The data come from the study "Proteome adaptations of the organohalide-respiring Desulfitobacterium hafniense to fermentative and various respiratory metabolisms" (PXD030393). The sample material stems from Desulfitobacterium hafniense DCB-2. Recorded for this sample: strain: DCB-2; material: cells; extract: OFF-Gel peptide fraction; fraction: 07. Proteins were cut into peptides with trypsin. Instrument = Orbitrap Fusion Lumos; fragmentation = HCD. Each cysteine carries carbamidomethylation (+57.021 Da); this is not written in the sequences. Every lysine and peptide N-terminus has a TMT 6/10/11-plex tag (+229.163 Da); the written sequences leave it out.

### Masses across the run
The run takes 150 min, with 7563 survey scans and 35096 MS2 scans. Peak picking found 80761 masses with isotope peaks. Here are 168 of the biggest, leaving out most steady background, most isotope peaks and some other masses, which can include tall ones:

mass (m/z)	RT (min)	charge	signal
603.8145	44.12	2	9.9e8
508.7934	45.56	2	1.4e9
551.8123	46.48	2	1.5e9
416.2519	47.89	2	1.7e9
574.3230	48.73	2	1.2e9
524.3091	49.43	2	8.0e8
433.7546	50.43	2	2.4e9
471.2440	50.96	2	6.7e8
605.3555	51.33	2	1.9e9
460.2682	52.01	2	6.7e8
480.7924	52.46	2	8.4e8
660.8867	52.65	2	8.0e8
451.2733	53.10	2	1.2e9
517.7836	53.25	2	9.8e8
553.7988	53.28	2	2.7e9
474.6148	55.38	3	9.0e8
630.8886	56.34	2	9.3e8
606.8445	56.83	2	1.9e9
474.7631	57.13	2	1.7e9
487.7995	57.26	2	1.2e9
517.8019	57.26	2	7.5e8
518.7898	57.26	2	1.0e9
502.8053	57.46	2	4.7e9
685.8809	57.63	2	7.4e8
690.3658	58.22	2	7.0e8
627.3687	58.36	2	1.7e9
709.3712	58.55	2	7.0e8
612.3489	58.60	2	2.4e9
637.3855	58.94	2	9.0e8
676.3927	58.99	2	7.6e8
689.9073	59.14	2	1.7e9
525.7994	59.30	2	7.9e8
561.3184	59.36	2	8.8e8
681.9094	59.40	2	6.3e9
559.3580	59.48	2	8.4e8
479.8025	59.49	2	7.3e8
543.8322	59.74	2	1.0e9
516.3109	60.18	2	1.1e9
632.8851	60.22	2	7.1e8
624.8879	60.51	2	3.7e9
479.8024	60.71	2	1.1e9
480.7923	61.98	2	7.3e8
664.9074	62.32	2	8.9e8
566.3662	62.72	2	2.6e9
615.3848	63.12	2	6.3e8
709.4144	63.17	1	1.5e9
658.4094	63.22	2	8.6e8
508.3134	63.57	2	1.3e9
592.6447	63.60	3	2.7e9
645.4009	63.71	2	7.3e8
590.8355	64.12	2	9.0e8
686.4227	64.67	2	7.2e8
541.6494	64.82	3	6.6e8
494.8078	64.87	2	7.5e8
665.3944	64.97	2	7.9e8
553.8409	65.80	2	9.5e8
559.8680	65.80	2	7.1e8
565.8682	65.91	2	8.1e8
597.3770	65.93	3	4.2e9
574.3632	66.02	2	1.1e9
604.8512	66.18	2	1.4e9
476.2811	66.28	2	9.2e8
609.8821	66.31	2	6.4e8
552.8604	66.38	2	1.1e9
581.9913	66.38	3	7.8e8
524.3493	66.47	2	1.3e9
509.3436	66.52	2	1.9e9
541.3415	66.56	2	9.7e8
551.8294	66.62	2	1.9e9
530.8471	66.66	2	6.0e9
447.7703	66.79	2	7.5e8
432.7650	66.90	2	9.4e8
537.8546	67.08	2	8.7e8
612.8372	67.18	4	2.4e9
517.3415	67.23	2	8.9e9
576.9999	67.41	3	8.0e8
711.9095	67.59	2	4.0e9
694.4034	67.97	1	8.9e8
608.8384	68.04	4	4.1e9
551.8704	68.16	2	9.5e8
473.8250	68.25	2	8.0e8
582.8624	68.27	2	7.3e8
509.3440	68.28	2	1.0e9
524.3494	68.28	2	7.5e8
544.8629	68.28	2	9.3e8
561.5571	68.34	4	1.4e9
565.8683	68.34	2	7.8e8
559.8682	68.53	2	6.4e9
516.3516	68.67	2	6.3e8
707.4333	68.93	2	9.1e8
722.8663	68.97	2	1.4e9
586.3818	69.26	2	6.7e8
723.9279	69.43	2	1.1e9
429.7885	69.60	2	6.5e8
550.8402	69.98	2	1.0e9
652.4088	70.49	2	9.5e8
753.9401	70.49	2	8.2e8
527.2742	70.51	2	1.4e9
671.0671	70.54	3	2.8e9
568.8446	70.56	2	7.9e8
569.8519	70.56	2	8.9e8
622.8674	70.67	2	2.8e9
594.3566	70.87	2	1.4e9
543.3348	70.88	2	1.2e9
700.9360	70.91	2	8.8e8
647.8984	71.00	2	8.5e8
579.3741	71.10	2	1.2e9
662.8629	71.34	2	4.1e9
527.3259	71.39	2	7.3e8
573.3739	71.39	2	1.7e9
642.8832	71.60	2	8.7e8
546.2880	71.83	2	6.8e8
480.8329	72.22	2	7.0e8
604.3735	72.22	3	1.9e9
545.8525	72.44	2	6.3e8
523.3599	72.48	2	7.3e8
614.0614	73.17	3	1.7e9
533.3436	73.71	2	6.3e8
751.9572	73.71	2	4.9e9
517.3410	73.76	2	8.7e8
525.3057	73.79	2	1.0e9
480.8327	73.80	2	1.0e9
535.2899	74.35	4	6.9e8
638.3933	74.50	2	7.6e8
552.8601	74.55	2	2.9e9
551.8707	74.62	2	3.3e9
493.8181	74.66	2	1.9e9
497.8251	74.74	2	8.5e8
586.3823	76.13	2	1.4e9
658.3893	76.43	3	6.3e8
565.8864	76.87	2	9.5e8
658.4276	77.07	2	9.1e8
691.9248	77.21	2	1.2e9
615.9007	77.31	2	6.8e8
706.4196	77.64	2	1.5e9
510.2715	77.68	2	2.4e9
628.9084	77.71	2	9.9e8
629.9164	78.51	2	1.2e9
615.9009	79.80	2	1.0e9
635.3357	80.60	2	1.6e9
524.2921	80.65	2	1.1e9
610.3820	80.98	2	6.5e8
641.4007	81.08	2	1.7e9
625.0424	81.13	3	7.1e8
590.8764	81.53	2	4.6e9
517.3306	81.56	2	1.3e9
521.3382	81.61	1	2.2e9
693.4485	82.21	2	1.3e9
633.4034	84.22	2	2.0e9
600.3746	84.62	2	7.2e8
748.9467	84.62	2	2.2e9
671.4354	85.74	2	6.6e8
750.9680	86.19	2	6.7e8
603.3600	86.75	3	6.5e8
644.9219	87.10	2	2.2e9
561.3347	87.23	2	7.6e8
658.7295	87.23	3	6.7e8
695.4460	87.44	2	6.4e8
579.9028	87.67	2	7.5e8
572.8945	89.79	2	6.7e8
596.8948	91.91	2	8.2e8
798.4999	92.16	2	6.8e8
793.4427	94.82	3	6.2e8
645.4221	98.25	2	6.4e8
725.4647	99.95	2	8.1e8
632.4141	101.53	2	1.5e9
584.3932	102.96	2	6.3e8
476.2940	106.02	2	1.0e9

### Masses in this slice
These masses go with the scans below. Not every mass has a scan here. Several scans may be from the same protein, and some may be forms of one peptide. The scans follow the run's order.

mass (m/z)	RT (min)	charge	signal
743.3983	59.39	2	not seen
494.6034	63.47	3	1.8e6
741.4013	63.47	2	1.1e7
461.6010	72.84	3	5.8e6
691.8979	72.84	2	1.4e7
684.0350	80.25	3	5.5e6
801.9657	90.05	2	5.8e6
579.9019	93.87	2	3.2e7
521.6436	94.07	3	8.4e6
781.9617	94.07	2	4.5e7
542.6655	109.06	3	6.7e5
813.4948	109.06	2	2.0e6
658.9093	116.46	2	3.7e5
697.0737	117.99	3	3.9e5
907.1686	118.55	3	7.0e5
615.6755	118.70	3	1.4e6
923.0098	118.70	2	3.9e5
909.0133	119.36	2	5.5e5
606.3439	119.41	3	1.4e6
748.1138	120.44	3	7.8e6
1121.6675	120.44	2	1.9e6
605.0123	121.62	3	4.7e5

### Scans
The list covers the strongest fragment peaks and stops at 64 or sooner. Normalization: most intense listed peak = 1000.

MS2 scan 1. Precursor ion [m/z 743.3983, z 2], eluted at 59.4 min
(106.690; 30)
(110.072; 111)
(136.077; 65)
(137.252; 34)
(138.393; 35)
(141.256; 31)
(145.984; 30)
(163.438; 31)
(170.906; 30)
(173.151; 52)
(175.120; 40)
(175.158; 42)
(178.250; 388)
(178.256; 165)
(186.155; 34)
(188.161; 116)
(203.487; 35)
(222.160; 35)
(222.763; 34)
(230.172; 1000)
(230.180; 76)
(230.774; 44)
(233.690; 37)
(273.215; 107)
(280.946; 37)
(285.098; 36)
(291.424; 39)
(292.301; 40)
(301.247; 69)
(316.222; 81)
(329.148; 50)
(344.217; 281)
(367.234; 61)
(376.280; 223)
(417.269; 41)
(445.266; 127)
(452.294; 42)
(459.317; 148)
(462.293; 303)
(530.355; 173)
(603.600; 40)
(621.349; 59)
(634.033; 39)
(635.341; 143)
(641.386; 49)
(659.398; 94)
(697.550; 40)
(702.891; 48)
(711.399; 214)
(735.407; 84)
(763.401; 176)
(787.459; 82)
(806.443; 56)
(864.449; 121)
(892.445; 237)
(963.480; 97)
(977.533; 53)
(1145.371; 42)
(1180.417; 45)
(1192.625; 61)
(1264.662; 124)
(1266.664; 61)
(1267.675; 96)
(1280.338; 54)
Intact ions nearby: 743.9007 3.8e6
Matched peaks:
376.280  y1
344.217  b1
445.266  b2
635.341  b3
763.401  b4
892.445  b5
963.480  b6
459.317  y2-CH4SO
530.355  y3-CH4SO
659.398  y4-CH4SO
787.459  y5-CH4SO
977.533  y6-CH4SO
316.222  a1
417.269  a2
735.407  a4
864.449  a5
711.399  precursor-CH4SO 2+
329.148  internal-QEA
230.172  tag ion
Possible identities:
* NTW(kyn)QEAM(ox)K	probable, 90%
From: Flagellar secretion chaperone FliS (Dhaf_4165, B8FTT1)

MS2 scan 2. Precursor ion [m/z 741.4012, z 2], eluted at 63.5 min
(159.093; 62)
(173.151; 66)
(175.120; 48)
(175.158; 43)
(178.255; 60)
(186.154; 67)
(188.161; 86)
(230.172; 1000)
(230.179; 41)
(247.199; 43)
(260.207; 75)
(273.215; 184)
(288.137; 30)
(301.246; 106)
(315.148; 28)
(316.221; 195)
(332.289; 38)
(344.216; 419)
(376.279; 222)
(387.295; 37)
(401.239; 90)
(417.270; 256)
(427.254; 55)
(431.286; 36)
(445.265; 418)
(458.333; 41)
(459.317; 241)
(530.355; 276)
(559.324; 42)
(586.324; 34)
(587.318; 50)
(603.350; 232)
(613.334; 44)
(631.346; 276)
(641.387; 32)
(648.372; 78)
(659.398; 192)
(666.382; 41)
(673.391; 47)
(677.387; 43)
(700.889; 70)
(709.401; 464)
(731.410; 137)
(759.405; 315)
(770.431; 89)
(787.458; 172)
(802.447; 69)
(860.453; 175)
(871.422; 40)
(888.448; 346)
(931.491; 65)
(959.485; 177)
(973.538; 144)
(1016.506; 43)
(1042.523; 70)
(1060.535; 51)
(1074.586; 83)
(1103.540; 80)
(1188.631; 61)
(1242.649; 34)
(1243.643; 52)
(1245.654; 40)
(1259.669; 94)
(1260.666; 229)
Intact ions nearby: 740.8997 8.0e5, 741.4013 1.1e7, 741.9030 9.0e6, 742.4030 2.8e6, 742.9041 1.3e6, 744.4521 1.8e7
Compared with scan 1, the neutral mass is about 3.99 Da lighter. Recurring here: that scan's b1, b2 and y1. Shifted by that mass: that scan's b3 to 631.346, b4 to 759.405, b5 to 888.448, b6 to 959.485.
Matched peaks:
376.279  y1
344.216  b1
445.265  b2
631.346  b3
759.405  b4
888.448  b5
959.485  b6
459.317  y2-CH4SO
530.355  y3-CH4SO
659.398  y4-CH4SO
787.458  y5-CH4SO
973.538  y6-CH4SO
1074.586  y7-CH4SO
427.254  b2-H2O
613.334  b3-H2O
871.422  b5-NH3
1042.523  b7-CH4SO
316.221  a1
417.270  a2
603.350  a3
731.410  a4
860.453  a5
931.491  a6
709.401  precursor-CH4SO 2+
159.093  imm W
230.172  tag ion
Possible identities:
* NTWQEAM(ox)K	confident, 99%
From: Flagellar secretion chaperone FliS (Dhaf_4165, B8FTT1)

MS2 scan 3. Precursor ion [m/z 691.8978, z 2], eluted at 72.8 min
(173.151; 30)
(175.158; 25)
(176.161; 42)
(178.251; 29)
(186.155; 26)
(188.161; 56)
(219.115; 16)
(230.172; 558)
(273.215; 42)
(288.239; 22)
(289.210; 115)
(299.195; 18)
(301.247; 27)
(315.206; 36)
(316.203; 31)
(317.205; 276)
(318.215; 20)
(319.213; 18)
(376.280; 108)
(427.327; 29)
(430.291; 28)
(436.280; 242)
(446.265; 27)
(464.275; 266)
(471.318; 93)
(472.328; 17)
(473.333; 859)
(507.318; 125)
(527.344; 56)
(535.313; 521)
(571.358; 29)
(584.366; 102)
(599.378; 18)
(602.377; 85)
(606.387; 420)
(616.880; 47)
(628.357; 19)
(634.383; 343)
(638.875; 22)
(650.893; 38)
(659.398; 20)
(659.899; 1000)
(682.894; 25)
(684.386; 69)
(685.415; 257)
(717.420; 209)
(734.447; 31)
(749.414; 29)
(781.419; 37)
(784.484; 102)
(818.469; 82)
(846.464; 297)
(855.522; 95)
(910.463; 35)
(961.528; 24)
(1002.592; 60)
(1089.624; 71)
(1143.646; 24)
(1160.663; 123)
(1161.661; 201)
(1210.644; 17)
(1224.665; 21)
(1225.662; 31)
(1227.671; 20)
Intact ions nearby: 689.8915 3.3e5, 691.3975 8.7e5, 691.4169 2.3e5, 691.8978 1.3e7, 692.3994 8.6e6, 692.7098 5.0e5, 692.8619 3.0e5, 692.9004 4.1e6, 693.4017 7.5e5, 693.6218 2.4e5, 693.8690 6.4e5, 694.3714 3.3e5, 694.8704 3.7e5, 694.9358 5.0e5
Matched peaks:
376.280  y1
473.333  y2
602.377  y3
749.414  y4
317.205  b1
464.275  b2
535.313  b3
634.383  b4
781.419  b5
910.463  b6
584.366  y3-H2O
685.415  y4-CH4SO
784.484  y5-CH4SO
855.522  y6-CH4SO
1002.592  y7-CH4SO
446.265  b2-H2O
717.420  b5-CH4SO
846.464  b6-CH4SO
289.210  a1
436.280  a2
507.318  a3
606.387  a4
659.899  precursor-CH4SO 2+
682.894  precursor-H2O 2+
219.115  internal-FA
230.172  tag ion
Possible identities:
* SFAVM(ox)EPK	confident, 99%
From: Catalase-peroxidase (katG, Q24YU1)

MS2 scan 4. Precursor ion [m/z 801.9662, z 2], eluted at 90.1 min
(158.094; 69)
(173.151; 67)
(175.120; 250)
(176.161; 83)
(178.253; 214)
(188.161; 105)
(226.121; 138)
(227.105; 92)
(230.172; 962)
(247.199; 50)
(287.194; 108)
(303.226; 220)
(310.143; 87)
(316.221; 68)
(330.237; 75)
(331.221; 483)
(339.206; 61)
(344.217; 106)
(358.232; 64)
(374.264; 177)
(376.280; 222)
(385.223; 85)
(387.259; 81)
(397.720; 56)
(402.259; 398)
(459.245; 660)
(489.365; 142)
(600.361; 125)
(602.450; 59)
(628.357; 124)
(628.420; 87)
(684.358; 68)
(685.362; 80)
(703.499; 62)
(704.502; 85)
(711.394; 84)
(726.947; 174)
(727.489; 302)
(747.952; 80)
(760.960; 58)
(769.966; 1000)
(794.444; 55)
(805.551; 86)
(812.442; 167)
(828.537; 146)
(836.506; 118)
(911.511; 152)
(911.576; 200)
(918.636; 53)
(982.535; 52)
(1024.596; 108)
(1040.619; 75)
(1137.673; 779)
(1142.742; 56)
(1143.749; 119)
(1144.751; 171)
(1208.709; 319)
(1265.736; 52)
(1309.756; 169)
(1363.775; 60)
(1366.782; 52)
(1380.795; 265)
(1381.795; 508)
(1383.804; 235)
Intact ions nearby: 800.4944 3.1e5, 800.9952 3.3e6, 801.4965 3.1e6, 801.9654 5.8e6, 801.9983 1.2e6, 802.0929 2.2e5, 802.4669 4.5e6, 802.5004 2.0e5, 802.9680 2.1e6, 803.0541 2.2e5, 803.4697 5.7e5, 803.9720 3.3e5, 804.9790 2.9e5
Matched peaks:
175.120  y1
628.420  y6
727.489  y7
828.537  y8
331.221  b1
402.259  b2
628.357  b4
158.094  y1-NH3
385.223  y4-NH3
911.576  y9-CH4SO
1040.619  y10-CH4SO
1137.673  y11-CH4SO
1208.709  y12-CH4SO
711.394  b5-CH4SO
812.442  b6-CH4SO
911.511  b7-CH4SO
1024.596  b8-CH4SO
303.226  a1
374.264  a2
600.361  a4
769.966  precursor-CH4SO 2+
230.172  tag ion
Possible identities:
* TAPEM(ox)TVLLGGLR	confident, 99%
From: Catalase-peroxidase (katG, Q24YU1)

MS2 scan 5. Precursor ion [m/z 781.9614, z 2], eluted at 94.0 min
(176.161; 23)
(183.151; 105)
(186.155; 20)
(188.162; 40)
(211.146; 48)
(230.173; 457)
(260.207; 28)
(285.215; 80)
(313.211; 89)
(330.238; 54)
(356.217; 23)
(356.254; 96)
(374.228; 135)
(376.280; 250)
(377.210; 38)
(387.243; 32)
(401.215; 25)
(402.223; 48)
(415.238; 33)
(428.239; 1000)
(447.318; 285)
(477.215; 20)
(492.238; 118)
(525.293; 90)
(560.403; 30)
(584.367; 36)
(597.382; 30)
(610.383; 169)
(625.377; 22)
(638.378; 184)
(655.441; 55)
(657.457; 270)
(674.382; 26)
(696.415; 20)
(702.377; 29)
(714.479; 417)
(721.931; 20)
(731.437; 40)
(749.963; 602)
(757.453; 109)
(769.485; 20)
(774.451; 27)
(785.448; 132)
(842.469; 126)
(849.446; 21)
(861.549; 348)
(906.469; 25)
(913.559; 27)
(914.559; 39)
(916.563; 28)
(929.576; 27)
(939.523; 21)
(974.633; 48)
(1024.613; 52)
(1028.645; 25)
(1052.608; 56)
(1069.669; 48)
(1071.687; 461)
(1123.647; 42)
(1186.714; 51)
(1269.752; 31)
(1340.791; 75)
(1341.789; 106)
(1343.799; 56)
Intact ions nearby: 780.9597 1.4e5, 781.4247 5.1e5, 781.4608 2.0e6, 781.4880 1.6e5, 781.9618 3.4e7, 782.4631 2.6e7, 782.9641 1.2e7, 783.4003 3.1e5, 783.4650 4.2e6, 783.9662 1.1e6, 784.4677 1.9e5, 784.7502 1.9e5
Matched peaks:
376.280  y1
447.318  y2
560.403  y3
657.457  y4
714.479  y5
861.549  y6
974.633  y7
1071.687  y8
1186.714  y9
377.210  b1
492.238  b2
702.377  b4
849.446  b5
906.469  b6
428.239  b2-CH4SO
525.293  b3-CH4SO
638.378  b4-CH4SO
785.448  b5-CH4SO
842.469  b6-CH4SO
939.523  b7-CH4SO
1052.608  b8-CH4SO
1123.647  b9-CH4SO
674.382  a4
749.963  precursor-CH4SO 2+
415.238  internal-PIFG
625.377  internal-PIFGPI
230.173  tag ion
Possible identities:
* M(ox)DPIFGPIAK	confident, 99%
From: Catalase-peroxidase (katG, Q24YU1)

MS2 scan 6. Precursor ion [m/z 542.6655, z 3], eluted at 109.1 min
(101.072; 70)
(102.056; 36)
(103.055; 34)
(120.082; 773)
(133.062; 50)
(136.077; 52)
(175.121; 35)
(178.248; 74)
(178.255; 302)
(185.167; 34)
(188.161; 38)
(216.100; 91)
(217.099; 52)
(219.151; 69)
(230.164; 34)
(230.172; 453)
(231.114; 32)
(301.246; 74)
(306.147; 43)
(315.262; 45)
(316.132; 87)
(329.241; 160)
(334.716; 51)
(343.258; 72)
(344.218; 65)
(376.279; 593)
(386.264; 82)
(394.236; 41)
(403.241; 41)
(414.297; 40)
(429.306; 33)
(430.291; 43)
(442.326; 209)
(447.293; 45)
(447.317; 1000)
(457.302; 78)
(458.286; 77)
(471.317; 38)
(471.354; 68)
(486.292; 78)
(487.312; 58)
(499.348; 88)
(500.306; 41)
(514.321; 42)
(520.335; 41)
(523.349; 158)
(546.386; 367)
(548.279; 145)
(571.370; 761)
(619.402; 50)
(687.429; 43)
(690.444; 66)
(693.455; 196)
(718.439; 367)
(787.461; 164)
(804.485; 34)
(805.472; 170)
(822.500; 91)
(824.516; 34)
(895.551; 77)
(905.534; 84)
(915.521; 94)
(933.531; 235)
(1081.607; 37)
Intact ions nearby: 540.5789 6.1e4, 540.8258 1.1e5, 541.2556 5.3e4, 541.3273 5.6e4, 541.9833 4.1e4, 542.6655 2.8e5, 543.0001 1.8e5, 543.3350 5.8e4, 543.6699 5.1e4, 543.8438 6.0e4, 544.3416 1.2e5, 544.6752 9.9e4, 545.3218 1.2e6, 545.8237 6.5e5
Matched peaks:
376.279  y1
447.317  y2
546.386  y3
693.455  y4
329.241  b1
442.326  b2
571.370  b3
718.439  b4
805.472  b5
933.531  b6
429.306  y2-H2O
430.291  y2-NH3
804.485  y5-NH3
787.461  b5-H2O
915.521  b6-H2O
301.246  a1
690.444  a4
905.534  a6
216.100  internal-SQ
101.072  imm Q
102.056  imm E
120.082  imm F
230.172  tag ion
Possible identities:
* VLEFSQFVAK	confident, 99%
From: Glycolate oxidase iron-sulfur subunit (Dhaf_0706, B8FVY4)

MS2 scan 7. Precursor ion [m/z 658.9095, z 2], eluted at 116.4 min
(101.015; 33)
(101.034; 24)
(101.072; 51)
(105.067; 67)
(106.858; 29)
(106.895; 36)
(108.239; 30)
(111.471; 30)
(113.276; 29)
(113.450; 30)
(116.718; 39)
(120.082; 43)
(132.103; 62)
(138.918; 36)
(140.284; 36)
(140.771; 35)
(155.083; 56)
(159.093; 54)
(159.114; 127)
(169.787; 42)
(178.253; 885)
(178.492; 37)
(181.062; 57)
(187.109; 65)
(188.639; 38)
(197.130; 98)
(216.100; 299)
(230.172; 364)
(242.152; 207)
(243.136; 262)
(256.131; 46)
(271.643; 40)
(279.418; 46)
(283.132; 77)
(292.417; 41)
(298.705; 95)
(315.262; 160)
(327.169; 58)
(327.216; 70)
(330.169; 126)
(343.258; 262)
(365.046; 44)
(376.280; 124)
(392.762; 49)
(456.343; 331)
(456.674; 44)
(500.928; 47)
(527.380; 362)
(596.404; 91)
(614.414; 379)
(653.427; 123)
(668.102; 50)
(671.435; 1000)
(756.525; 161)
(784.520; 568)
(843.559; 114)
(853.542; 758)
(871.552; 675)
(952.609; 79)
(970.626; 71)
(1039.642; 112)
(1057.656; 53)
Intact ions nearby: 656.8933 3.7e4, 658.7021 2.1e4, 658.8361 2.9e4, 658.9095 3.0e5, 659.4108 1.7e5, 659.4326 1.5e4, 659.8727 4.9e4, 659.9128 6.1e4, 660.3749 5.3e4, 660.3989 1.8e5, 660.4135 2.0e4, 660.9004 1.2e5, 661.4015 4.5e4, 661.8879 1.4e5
Matched peaks:
132.103  y1
343.258  b1
456.343  b2
527.380  b3
614.414  b4
671.435  b5
784.520  b6
871.552  b7
970.626  b8
1057.656  b9
242.152  y2-H2O
243.136  y2-NH3
330.169  y3-NH3
596.404  b4-H2O
653.427  b5-H2O
853.542  b7-H2O
952.609  b8-H2O
1039.642  b9-H2O
315.262  a1
756.525  a6
843.559  a7
159.114  internal-SV-CO
187.109  internal-SV
216.100  internal-SQ
101.072  imm Q
230.172  tag ion
Possible identities:
* LLASGLSVSQL	confident, 99%
From: Catalase-peroxidase (katG, Q24YU1)

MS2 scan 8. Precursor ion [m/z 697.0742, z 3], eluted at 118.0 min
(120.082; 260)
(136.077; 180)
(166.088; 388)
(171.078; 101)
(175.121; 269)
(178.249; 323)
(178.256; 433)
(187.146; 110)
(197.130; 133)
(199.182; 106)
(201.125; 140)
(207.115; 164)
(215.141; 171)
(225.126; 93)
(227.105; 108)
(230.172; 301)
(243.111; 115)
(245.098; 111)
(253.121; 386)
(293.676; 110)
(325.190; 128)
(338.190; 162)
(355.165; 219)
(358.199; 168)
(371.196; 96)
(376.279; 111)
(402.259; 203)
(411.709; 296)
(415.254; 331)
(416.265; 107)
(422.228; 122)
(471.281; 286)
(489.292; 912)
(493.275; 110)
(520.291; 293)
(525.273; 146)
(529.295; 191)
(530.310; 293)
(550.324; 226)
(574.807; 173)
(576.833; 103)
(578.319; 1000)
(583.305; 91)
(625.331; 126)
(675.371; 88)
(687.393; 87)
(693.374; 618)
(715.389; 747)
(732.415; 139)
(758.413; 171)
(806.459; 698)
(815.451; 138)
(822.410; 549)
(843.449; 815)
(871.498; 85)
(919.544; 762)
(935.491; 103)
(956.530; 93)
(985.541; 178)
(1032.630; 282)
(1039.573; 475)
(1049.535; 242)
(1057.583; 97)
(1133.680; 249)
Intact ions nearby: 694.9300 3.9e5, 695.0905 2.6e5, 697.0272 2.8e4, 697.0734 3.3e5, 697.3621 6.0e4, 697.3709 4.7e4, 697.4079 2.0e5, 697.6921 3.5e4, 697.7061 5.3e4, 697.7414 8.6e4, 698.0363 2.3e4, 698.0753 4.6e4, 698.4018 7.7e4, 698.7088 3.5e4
Matched peaks:
175.121  y1
416.265  y4
530.310  y5
693.374  y6
806.459  y7
919.544  y8
1032.630  y9
1133.680  y10
402.259  b2
489.292  b3
715.389  b5
843.449  b6
956.530  b7
1057.583  b8
471.281  b3-H2O
1039.573  b8-H2O
687.393  a5
815.451  a6
187.146  internal-LT-CO
197.130  internal-LT-H2O
215.141  internal-LT
227.105  internal-PE
243.111  internal-NGA
355.165  internal-PEQ
371.196  internal-EQL
136.077  imm Y
230.172  tag ion
Possible identities:
* TASPEQLTLLLYNGALR	confident, 99%
From: Flagellar secretion chaperone FliS (Dhaf_4165, B8FTT1)

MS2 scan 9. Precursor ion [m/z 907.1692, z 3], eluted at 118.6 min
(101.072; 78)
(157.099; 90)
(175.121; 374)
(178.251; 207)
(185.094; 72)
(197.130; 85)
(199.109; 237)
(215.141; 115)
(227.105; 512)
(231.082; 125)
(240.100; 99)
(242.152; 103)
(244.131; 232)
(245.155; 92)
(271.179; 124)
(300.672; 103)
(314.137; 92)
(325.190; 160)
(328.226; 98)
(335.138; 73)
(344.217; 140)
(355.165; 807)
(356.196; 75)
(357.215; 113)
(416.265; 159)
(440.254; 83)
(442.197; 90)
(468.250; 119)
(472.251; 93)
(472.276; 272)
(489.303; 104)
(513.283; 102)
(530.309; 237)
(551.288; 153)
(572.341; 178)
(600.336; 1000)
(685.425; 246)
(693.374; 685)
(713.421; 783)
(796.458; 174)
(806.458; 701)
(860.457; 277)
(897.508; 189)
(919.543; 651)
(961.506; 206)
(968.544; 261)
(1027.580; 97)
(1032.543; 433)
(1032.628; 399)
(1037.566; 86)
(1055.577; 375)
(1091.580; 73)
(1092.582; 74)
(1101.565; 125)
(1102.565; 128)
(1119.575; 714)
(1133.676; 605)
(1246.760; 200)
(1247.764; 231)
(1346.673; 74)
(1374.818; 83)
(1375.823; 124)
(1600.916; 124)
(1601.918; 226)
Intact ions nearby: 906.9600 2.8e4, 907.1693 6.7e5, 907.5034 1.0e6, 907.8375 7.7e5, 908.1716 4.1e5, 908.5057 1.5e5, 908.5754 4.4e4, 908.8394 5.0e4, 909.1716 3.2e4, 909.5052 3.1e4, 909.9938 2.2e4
Relative to scan 8, this peptide measures about 630.29 Da heavier. Recurring here: scan 8's y1, y4, y5, y6, y7, y8, y9 and y10. Shifted by that mass: scan 8's b2 to 1032.543 (b7 here), b3 to 1119.575 (b8 here).
Matched peaks:
175.121  y1
416.265  y4
530.309  y5
693.374  y6
806.458  y7
919.543  y8
1032.628  y9
1133.676  y10
1246.760  y11
1374.818  y12
1600.916  y14
344.217  b1
472.276  b2
600.336  b3
713.421  b4
860.457  b5
961.506  b6
1032.543  b7
1119.575  b8
271.179  y2-NH3
513.283  y5-NH3
796.458  b5-CH4SO
897.508  b6-CH4SO
968.544  b7-CH4SO
1055.577  b8-CH4SO
1101.565  b8-H2O
572.341  a3
685.425  a4
1091.580  a8
157.099  internal-SP-CO
185.094  internal-SP
197.130  internal-LT-H2O
199.109  internal-PE-CO
215.141  internal-LT
227.105  internal-PE
242.152  internal-QI
314.137  internal-SPE
328.226  internal-LTL
335.138  internal-YNG
355.165  internal-PEQ
356.196  internal-NGAL
442.197  internal-SPEQ
468.250  internal-PEQL
101.072  imm Q
1092.582  a8 isotope
1102.565  b8-H2O isotope
1247.764  y11 isotope
1375.823  y12 isotope
1601.918  y14 isotope
Possible identities:
* NQQIM(ox)TASPEQLTLLLYNGALR	confident, 99%
From: Flagellar secretion chaperone FliS (Dhaf_4165, B8FTT1)

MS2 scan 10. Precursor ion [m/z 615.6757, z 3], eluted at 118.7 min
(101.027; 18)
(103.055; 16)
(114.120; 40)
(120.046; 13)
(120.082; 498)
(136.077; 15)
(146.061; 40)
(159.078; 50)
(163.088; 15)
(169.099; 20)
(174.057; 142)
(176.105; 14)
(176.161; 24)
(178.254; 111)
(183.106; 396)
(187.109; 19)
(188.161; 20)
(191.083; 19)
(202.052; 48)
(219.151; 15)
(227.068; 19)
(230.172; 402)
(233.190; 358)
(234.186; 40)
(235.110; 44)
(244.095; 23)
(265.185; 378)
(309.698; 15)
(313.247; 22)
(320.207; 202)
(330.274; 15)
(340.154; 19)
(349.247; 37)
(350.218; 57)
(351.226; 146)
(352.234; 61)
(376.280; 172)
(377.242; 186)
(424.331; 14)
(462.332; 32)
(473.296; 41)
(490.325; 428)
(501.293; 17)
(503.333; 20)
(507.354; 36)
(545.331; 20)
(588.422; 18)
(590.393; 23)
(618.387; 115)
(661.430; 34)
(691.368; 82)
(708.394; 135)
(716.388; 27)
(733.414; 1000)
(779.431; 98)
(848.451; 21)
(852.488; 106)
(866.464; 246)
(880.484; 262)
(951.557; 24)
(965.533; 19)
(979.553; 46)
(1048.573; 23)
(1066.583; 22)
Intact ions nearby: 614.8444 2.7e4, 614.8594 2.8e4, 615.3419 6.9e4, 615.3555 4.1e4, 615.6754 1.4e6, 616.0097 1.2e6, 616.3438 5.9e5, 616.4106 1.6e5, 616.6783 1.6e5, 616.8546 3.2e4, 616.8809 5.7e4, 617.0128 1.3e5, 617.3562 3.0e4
Matched peaks:
376.280  y1
708.394  y3
779.431  y4
866.464  y5
965.533  y6
377.242  b1
490.325  b2
618.387  b3
733.414  b4
880.484  b5
979.553  b6
1066.583  b7
473.296  y2-NH3
691.368  y3-NH3
848.451  y5-H2O
716.388  b4-NH3
1048.573  b7-H2O
349.247  a1
462.332  a2
590.393  a3
852.488  a5
951.557  a6
159.078  internal-SA
169.099  internal-VS-H2O
187.109  internal-VS
244.095  internal-QD
120.082  imm F
230.172  tag ion
Possible identities:
* FLQDFVSAW(diox)NK	probable, 90%
From: Catalase-peroxidase (katG, Q24YU1)

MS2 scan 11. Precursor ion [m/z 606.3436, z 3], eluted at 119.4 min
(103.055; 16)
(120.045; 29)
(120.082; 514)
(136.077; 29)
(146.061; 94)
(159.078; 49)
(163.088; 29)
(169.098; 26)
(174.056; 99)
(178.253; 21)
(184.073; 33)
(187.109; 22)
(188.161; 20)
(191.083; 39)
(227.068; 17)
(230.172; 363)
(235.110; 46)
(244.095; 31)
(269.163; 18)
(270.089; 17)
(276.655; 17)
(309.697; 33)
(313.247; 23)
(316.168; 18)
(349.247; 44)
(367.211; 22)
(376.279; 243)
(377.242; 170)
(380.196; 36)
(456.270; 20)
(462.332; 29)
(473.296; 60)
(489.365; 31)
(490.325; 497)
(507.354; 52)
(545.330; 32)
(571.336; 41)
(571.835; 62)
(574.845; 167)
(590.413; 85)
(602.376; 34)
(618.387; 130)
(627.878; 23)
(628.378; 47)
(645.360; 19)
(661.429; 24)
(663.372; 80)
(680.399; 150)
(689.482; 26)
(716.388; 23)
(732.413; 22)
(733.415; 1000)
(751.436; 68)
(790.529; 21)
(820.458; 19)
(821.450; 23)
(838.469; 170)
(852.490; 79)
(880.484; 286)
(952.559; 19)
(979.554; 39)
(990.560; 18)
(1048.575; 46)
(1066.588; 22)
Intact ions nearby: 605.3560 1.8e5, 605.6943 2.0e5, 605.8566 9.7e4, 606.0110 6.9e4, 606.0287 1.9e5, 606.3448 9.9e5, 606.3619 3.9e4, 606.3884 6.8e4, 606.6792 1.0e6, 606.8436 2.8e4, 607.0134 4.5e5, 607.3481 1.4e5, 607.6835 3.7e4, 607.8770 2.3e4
Against scan 10, this peptide measures about 28.00 Da lighter. Recurring here: scan 10's b1, b2, b3, b4, b5, b6, b7 and y1. Moved by the same mass: scan 10's y3 to 680.399, y4 to 751.436, y5 to 838.469.
Matched peaks:
376.279  y1
680.399  y3
751.436  y4
838.469  y5
377.242  b1
490.325  b2
618.387  b3
733.415  b4
880.484  b5
979.554  b6
1066.588  b7
473.296  y2-NH3
663.372  y3-NH3
820.458  y5-H2O
821.450  y5-NH3
716.388  b4-NH3
1048.575  b7-H2O
349.247  a1
462.332  a2
852.490  a5
159.078  internal-SA
169.098  internal-VS-H2O
187.109  internal-VS
244.095  internal-QD
120.082  imm F
230.172  tag ion
Possible identities:
* FLQDFVSAW(kyn)NK	probable, 90%
From: Catalase-peroxidase (katG, Q24YU1)

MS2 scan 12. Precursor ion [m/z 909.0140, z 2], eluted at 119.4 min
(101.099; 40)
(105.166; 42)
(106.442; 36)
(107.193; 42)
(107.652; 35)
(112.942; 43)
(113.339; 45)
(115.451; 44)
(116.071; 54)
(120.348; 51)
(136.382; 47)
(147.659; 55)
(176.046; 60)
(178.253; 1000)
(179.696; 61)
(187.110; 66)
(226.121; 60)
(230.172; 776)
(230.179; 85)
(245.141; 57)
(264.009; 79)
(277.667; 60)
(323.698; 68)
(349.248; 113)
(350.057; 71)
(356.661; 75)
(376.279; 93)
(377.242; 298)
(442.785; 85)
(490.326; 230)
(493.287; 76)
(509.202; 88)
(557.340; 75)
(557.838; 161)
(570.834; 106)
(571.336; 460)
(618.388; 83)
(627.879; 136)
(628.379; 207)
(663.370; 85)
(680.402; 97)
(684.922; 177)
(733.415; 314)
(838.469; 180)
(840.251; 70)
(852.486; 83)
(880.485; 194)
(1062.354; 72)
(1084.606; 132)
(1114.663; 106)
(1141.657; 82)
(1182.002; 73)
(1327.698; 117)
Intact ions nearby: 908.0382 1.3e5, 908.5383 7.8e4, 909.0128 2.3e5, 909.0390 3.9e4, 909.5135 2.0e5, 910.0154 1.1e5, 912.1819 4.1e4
The same neutral mass as scan 11, at another charge and at about the same time. The peaks in common include scan 11's b1, b2, b3, b4, b5, y1, y3 and y5.
Matched peaks:
376.279  y1
680.402  y3
838.469  y5
1084.606  y7
377.242  b1
490.326  b2
618.388  b3
733.415  b4
880.485  b5
1327.698  b9
663.370  y3-NH3
349.248  a1
852.486  a5
230.172  tag ion
Possible identities:
* FLQDFVSAW(kyn)NK	probable, 85%
From: Catalase-peroxidase (katG, Q24YU1)

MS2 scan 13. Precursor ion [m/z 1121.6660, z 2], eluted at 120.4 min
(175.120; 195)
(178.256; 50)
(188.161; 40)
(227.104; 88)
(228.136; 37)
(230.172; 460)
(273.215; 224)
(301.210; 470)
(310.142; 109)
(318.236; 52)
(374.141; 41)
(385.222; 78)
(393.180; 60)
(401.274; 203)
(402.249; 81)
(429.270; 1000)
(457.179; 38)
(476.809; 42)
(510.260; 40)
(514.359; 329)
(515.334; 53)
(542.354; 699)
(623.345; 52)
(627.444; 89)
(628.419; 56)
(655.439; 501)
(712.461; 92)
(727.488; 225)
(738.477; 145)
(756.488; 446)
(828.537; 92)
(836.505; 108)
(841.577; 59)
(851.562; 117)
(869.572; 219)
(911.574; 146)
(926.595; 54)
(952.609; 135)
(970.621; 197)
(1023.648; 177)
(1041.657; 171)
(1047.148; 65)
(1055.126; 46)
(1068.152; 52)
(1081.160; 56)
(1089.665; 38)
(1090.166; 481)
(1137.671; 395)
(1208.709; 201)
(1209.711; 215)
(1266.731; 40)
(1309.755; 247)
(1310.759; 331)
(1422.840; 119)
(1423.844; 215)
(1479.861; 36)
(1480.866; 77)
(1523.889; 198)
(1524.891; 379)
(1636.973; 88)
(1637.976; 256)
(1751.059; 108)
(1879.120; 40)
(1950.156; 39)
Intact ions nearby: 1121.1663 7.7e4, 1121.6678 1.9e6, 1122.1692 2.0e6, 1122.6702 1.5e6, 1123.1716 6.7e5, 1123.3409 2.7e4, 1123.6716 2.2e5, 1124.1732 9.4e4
Compared with scan 4, the neutral mass is about 639.40 Da heavier. Shared peaks include scan 4's y1, y6, y7 and y8. Shifted by that mass: that scan's b1 to 970.621 (b7 here), b2 to 1041.657 (b8 here).
Matched peaks:
175.120  y1
402.249  y4
515.334  y5
628.419  y6
727.488  y7
828.537  y8
301.210  b1
429.270  b2
542.354  b3
655.439  b4
756.488  b5
869.572  b6
970.621  b7
1041.657  b8
385.222  y4-NH3
911.574  y9-CH4SO
1137.671  y11-CH4SO
1208.709  y12-CH4SO
1309.755  y13-CH4SO
1422.840  y14-CH4SO
1523.889  y15-CH4SO
1636.973  y16-CH4SO
738.477  b5-H2O
851.562  b6-H2O
952.609  b7-H2O
1023.648  b8-H2O
273.215  a1
401.274  a2
514.359  a3
627.444  a4
841.577  a6
1089.665  precursor-CH4SO 2+
227.104  internal-PE
228.136  internal-LGG
374.141  internal-PEM(ox)
230.172  tag ion
1209.711  y12-CH4SO isotope
1310.759  y13-CH4SO isotope
Possible identities:
* AQLLTLTAPEM(ox)TVLLGGLR	confident, 99%
From: Catalase-peroxidase (katG, Q24YU1)

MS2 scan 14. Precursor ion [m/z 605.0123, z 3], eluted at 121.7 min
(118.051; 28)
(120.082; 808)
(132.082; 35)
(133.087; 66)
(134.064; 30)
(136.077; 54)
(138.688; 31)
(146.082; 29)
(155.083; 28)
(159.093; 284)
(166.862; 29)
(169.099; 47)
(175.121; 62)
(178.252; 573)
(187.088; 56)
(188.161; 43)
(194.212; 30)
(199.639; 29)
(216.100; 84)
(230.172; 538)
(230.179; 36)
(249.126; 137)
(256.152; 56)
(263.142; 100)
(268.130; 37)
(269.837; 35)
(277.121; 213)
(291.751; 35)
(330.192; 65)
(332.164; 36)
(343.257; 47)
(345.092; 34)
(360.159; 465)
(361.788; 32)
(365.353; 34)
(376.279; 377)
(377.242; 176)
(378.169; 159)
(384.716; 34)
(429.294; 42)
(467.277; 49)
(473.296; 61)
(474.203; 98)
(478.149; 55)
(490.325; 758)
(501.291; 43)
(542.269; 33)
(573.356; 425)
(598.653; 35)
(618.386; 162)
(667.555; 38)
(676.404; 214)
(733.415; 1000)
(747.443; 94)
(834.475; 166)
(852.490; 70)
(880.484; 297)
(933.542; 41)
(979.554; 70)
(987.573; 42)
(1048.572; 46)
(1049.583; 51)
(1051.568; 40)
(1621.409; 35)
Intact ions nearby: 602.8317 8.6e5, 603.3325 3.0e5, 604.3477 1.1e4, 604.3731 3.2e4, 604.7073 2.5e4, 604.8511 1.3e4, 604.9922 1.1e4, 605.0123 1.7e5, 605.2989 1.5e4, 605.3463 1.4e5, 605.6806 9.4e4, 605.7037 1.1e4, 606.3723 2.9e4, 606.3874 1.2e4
Relative to scan 11, the neutral mass is about 3.99 Da lighter. The peaks in common include that scan's b1, b2, b3, b4, b5, b6 and y1. Moved by the same mass: that scan's y3 to 676.404, y4 to 747.443, y5 to 834.475.
Matched peaks:
376.279  y1
676.404  y3
747.443  y4
834.475  y5
933.542  y6
467.277  y6 2+
377.242  b1
490.325  b2
618.386  b3
733.415  b4
880.484  b5
979.554  b6
473.296  y2-NH3
330.192  y3-NH3 2+
1048.572  b7-H2O
852.490  a5
120.082  imm F
159.093  imm W
230.172  tag ion
1049.583  b7-H2O isotope
Possible identities:
* FLQDFVSAWNK	confident, 99%
From: Catalase-peroxidase (katG, Q24YU1)

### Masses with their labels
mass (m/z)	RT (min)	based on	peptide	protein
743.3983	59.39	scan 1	NTW(kyn)QEAM(ox)K	Flagellar secretion chaperone FliS (B8FTT1)
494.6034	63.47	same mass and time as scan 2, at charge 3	NTWQEAM(ox)K	Flagellar secretion chaperone FliS (B8FTT1)
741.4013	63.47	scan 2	NTWQEAM(ox)K	Flagellar secretion chaperone FliS (B8FTT1)
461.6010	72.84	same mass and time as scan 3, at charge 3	SFAVM(ox)EPK	katG
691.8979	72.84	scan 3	SFAVM(ox)EPK	katG
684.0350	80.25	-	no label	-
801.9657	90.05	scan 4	TAPEM(ox)TVLLGGLR	katG
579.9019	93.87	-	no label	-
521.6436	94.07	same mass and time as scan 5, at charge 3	M(ox)DPIFGPIAK	katG
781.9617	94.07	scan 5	M(ox)DPIFGPIAK	katG
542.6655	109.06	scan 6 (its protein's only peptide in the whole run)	VLEFSQFVAK	Glycolate oxidase iron-sulfur subunit (B8FVY4) (rests on one peptide)
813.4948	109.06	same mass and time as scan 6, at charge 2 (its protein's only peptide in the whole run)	VLEFSQFVAK	Glycolate oxidase iron-sulfur subunit (B8FVY4) (rests on one peptide)
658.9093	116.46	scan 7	LLASGLSVSQL	katG
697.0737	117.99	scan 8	TASPEQLTLLLYNGALR	Flagellar secretion chaperone FliS (B8FTT1)
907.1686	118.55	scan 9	NQQIM(ox)TASPEQLTLLLYNGALR	Flagellar secretion chaperone FliS (B8FTT1)
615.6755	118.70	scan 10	FLQDFVSAW(diox)NK	katG
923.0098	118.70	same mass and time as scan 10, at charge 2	FLQDFVSAW(diox)NK	katG
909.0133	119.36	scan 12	FLQDFVSAW(kyn)NK	katG
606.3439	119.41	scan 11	FLQDFVSAW(kyn)NK	katG
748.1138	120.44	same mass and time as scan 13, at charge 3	AQLLTLTAPEM(ox)TVLLGGLR	katG
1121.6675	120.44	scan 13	AQLLTLTAPEM(ox)TVLLGGLR	katG
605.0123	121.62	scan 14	FLQDFVSAWNK	katG

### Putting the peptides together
- Scans 1, 2, 8 and 9: 3 peptides of Flagellar secretion chaperone FliS (Dhaf_4165, B8FTT1). These scans cover residues 12-33 and 113-120 of its 130 residues.
- Scans 3, 4, 5, 7, 10, 11, 12, 13 and 14: 6 peptides of Catalase-peroxidase (katG, Q24YU1). These scans cover residues 376-385, 452-462, 572-579, 603-621 and 710-720 of its 730 residues.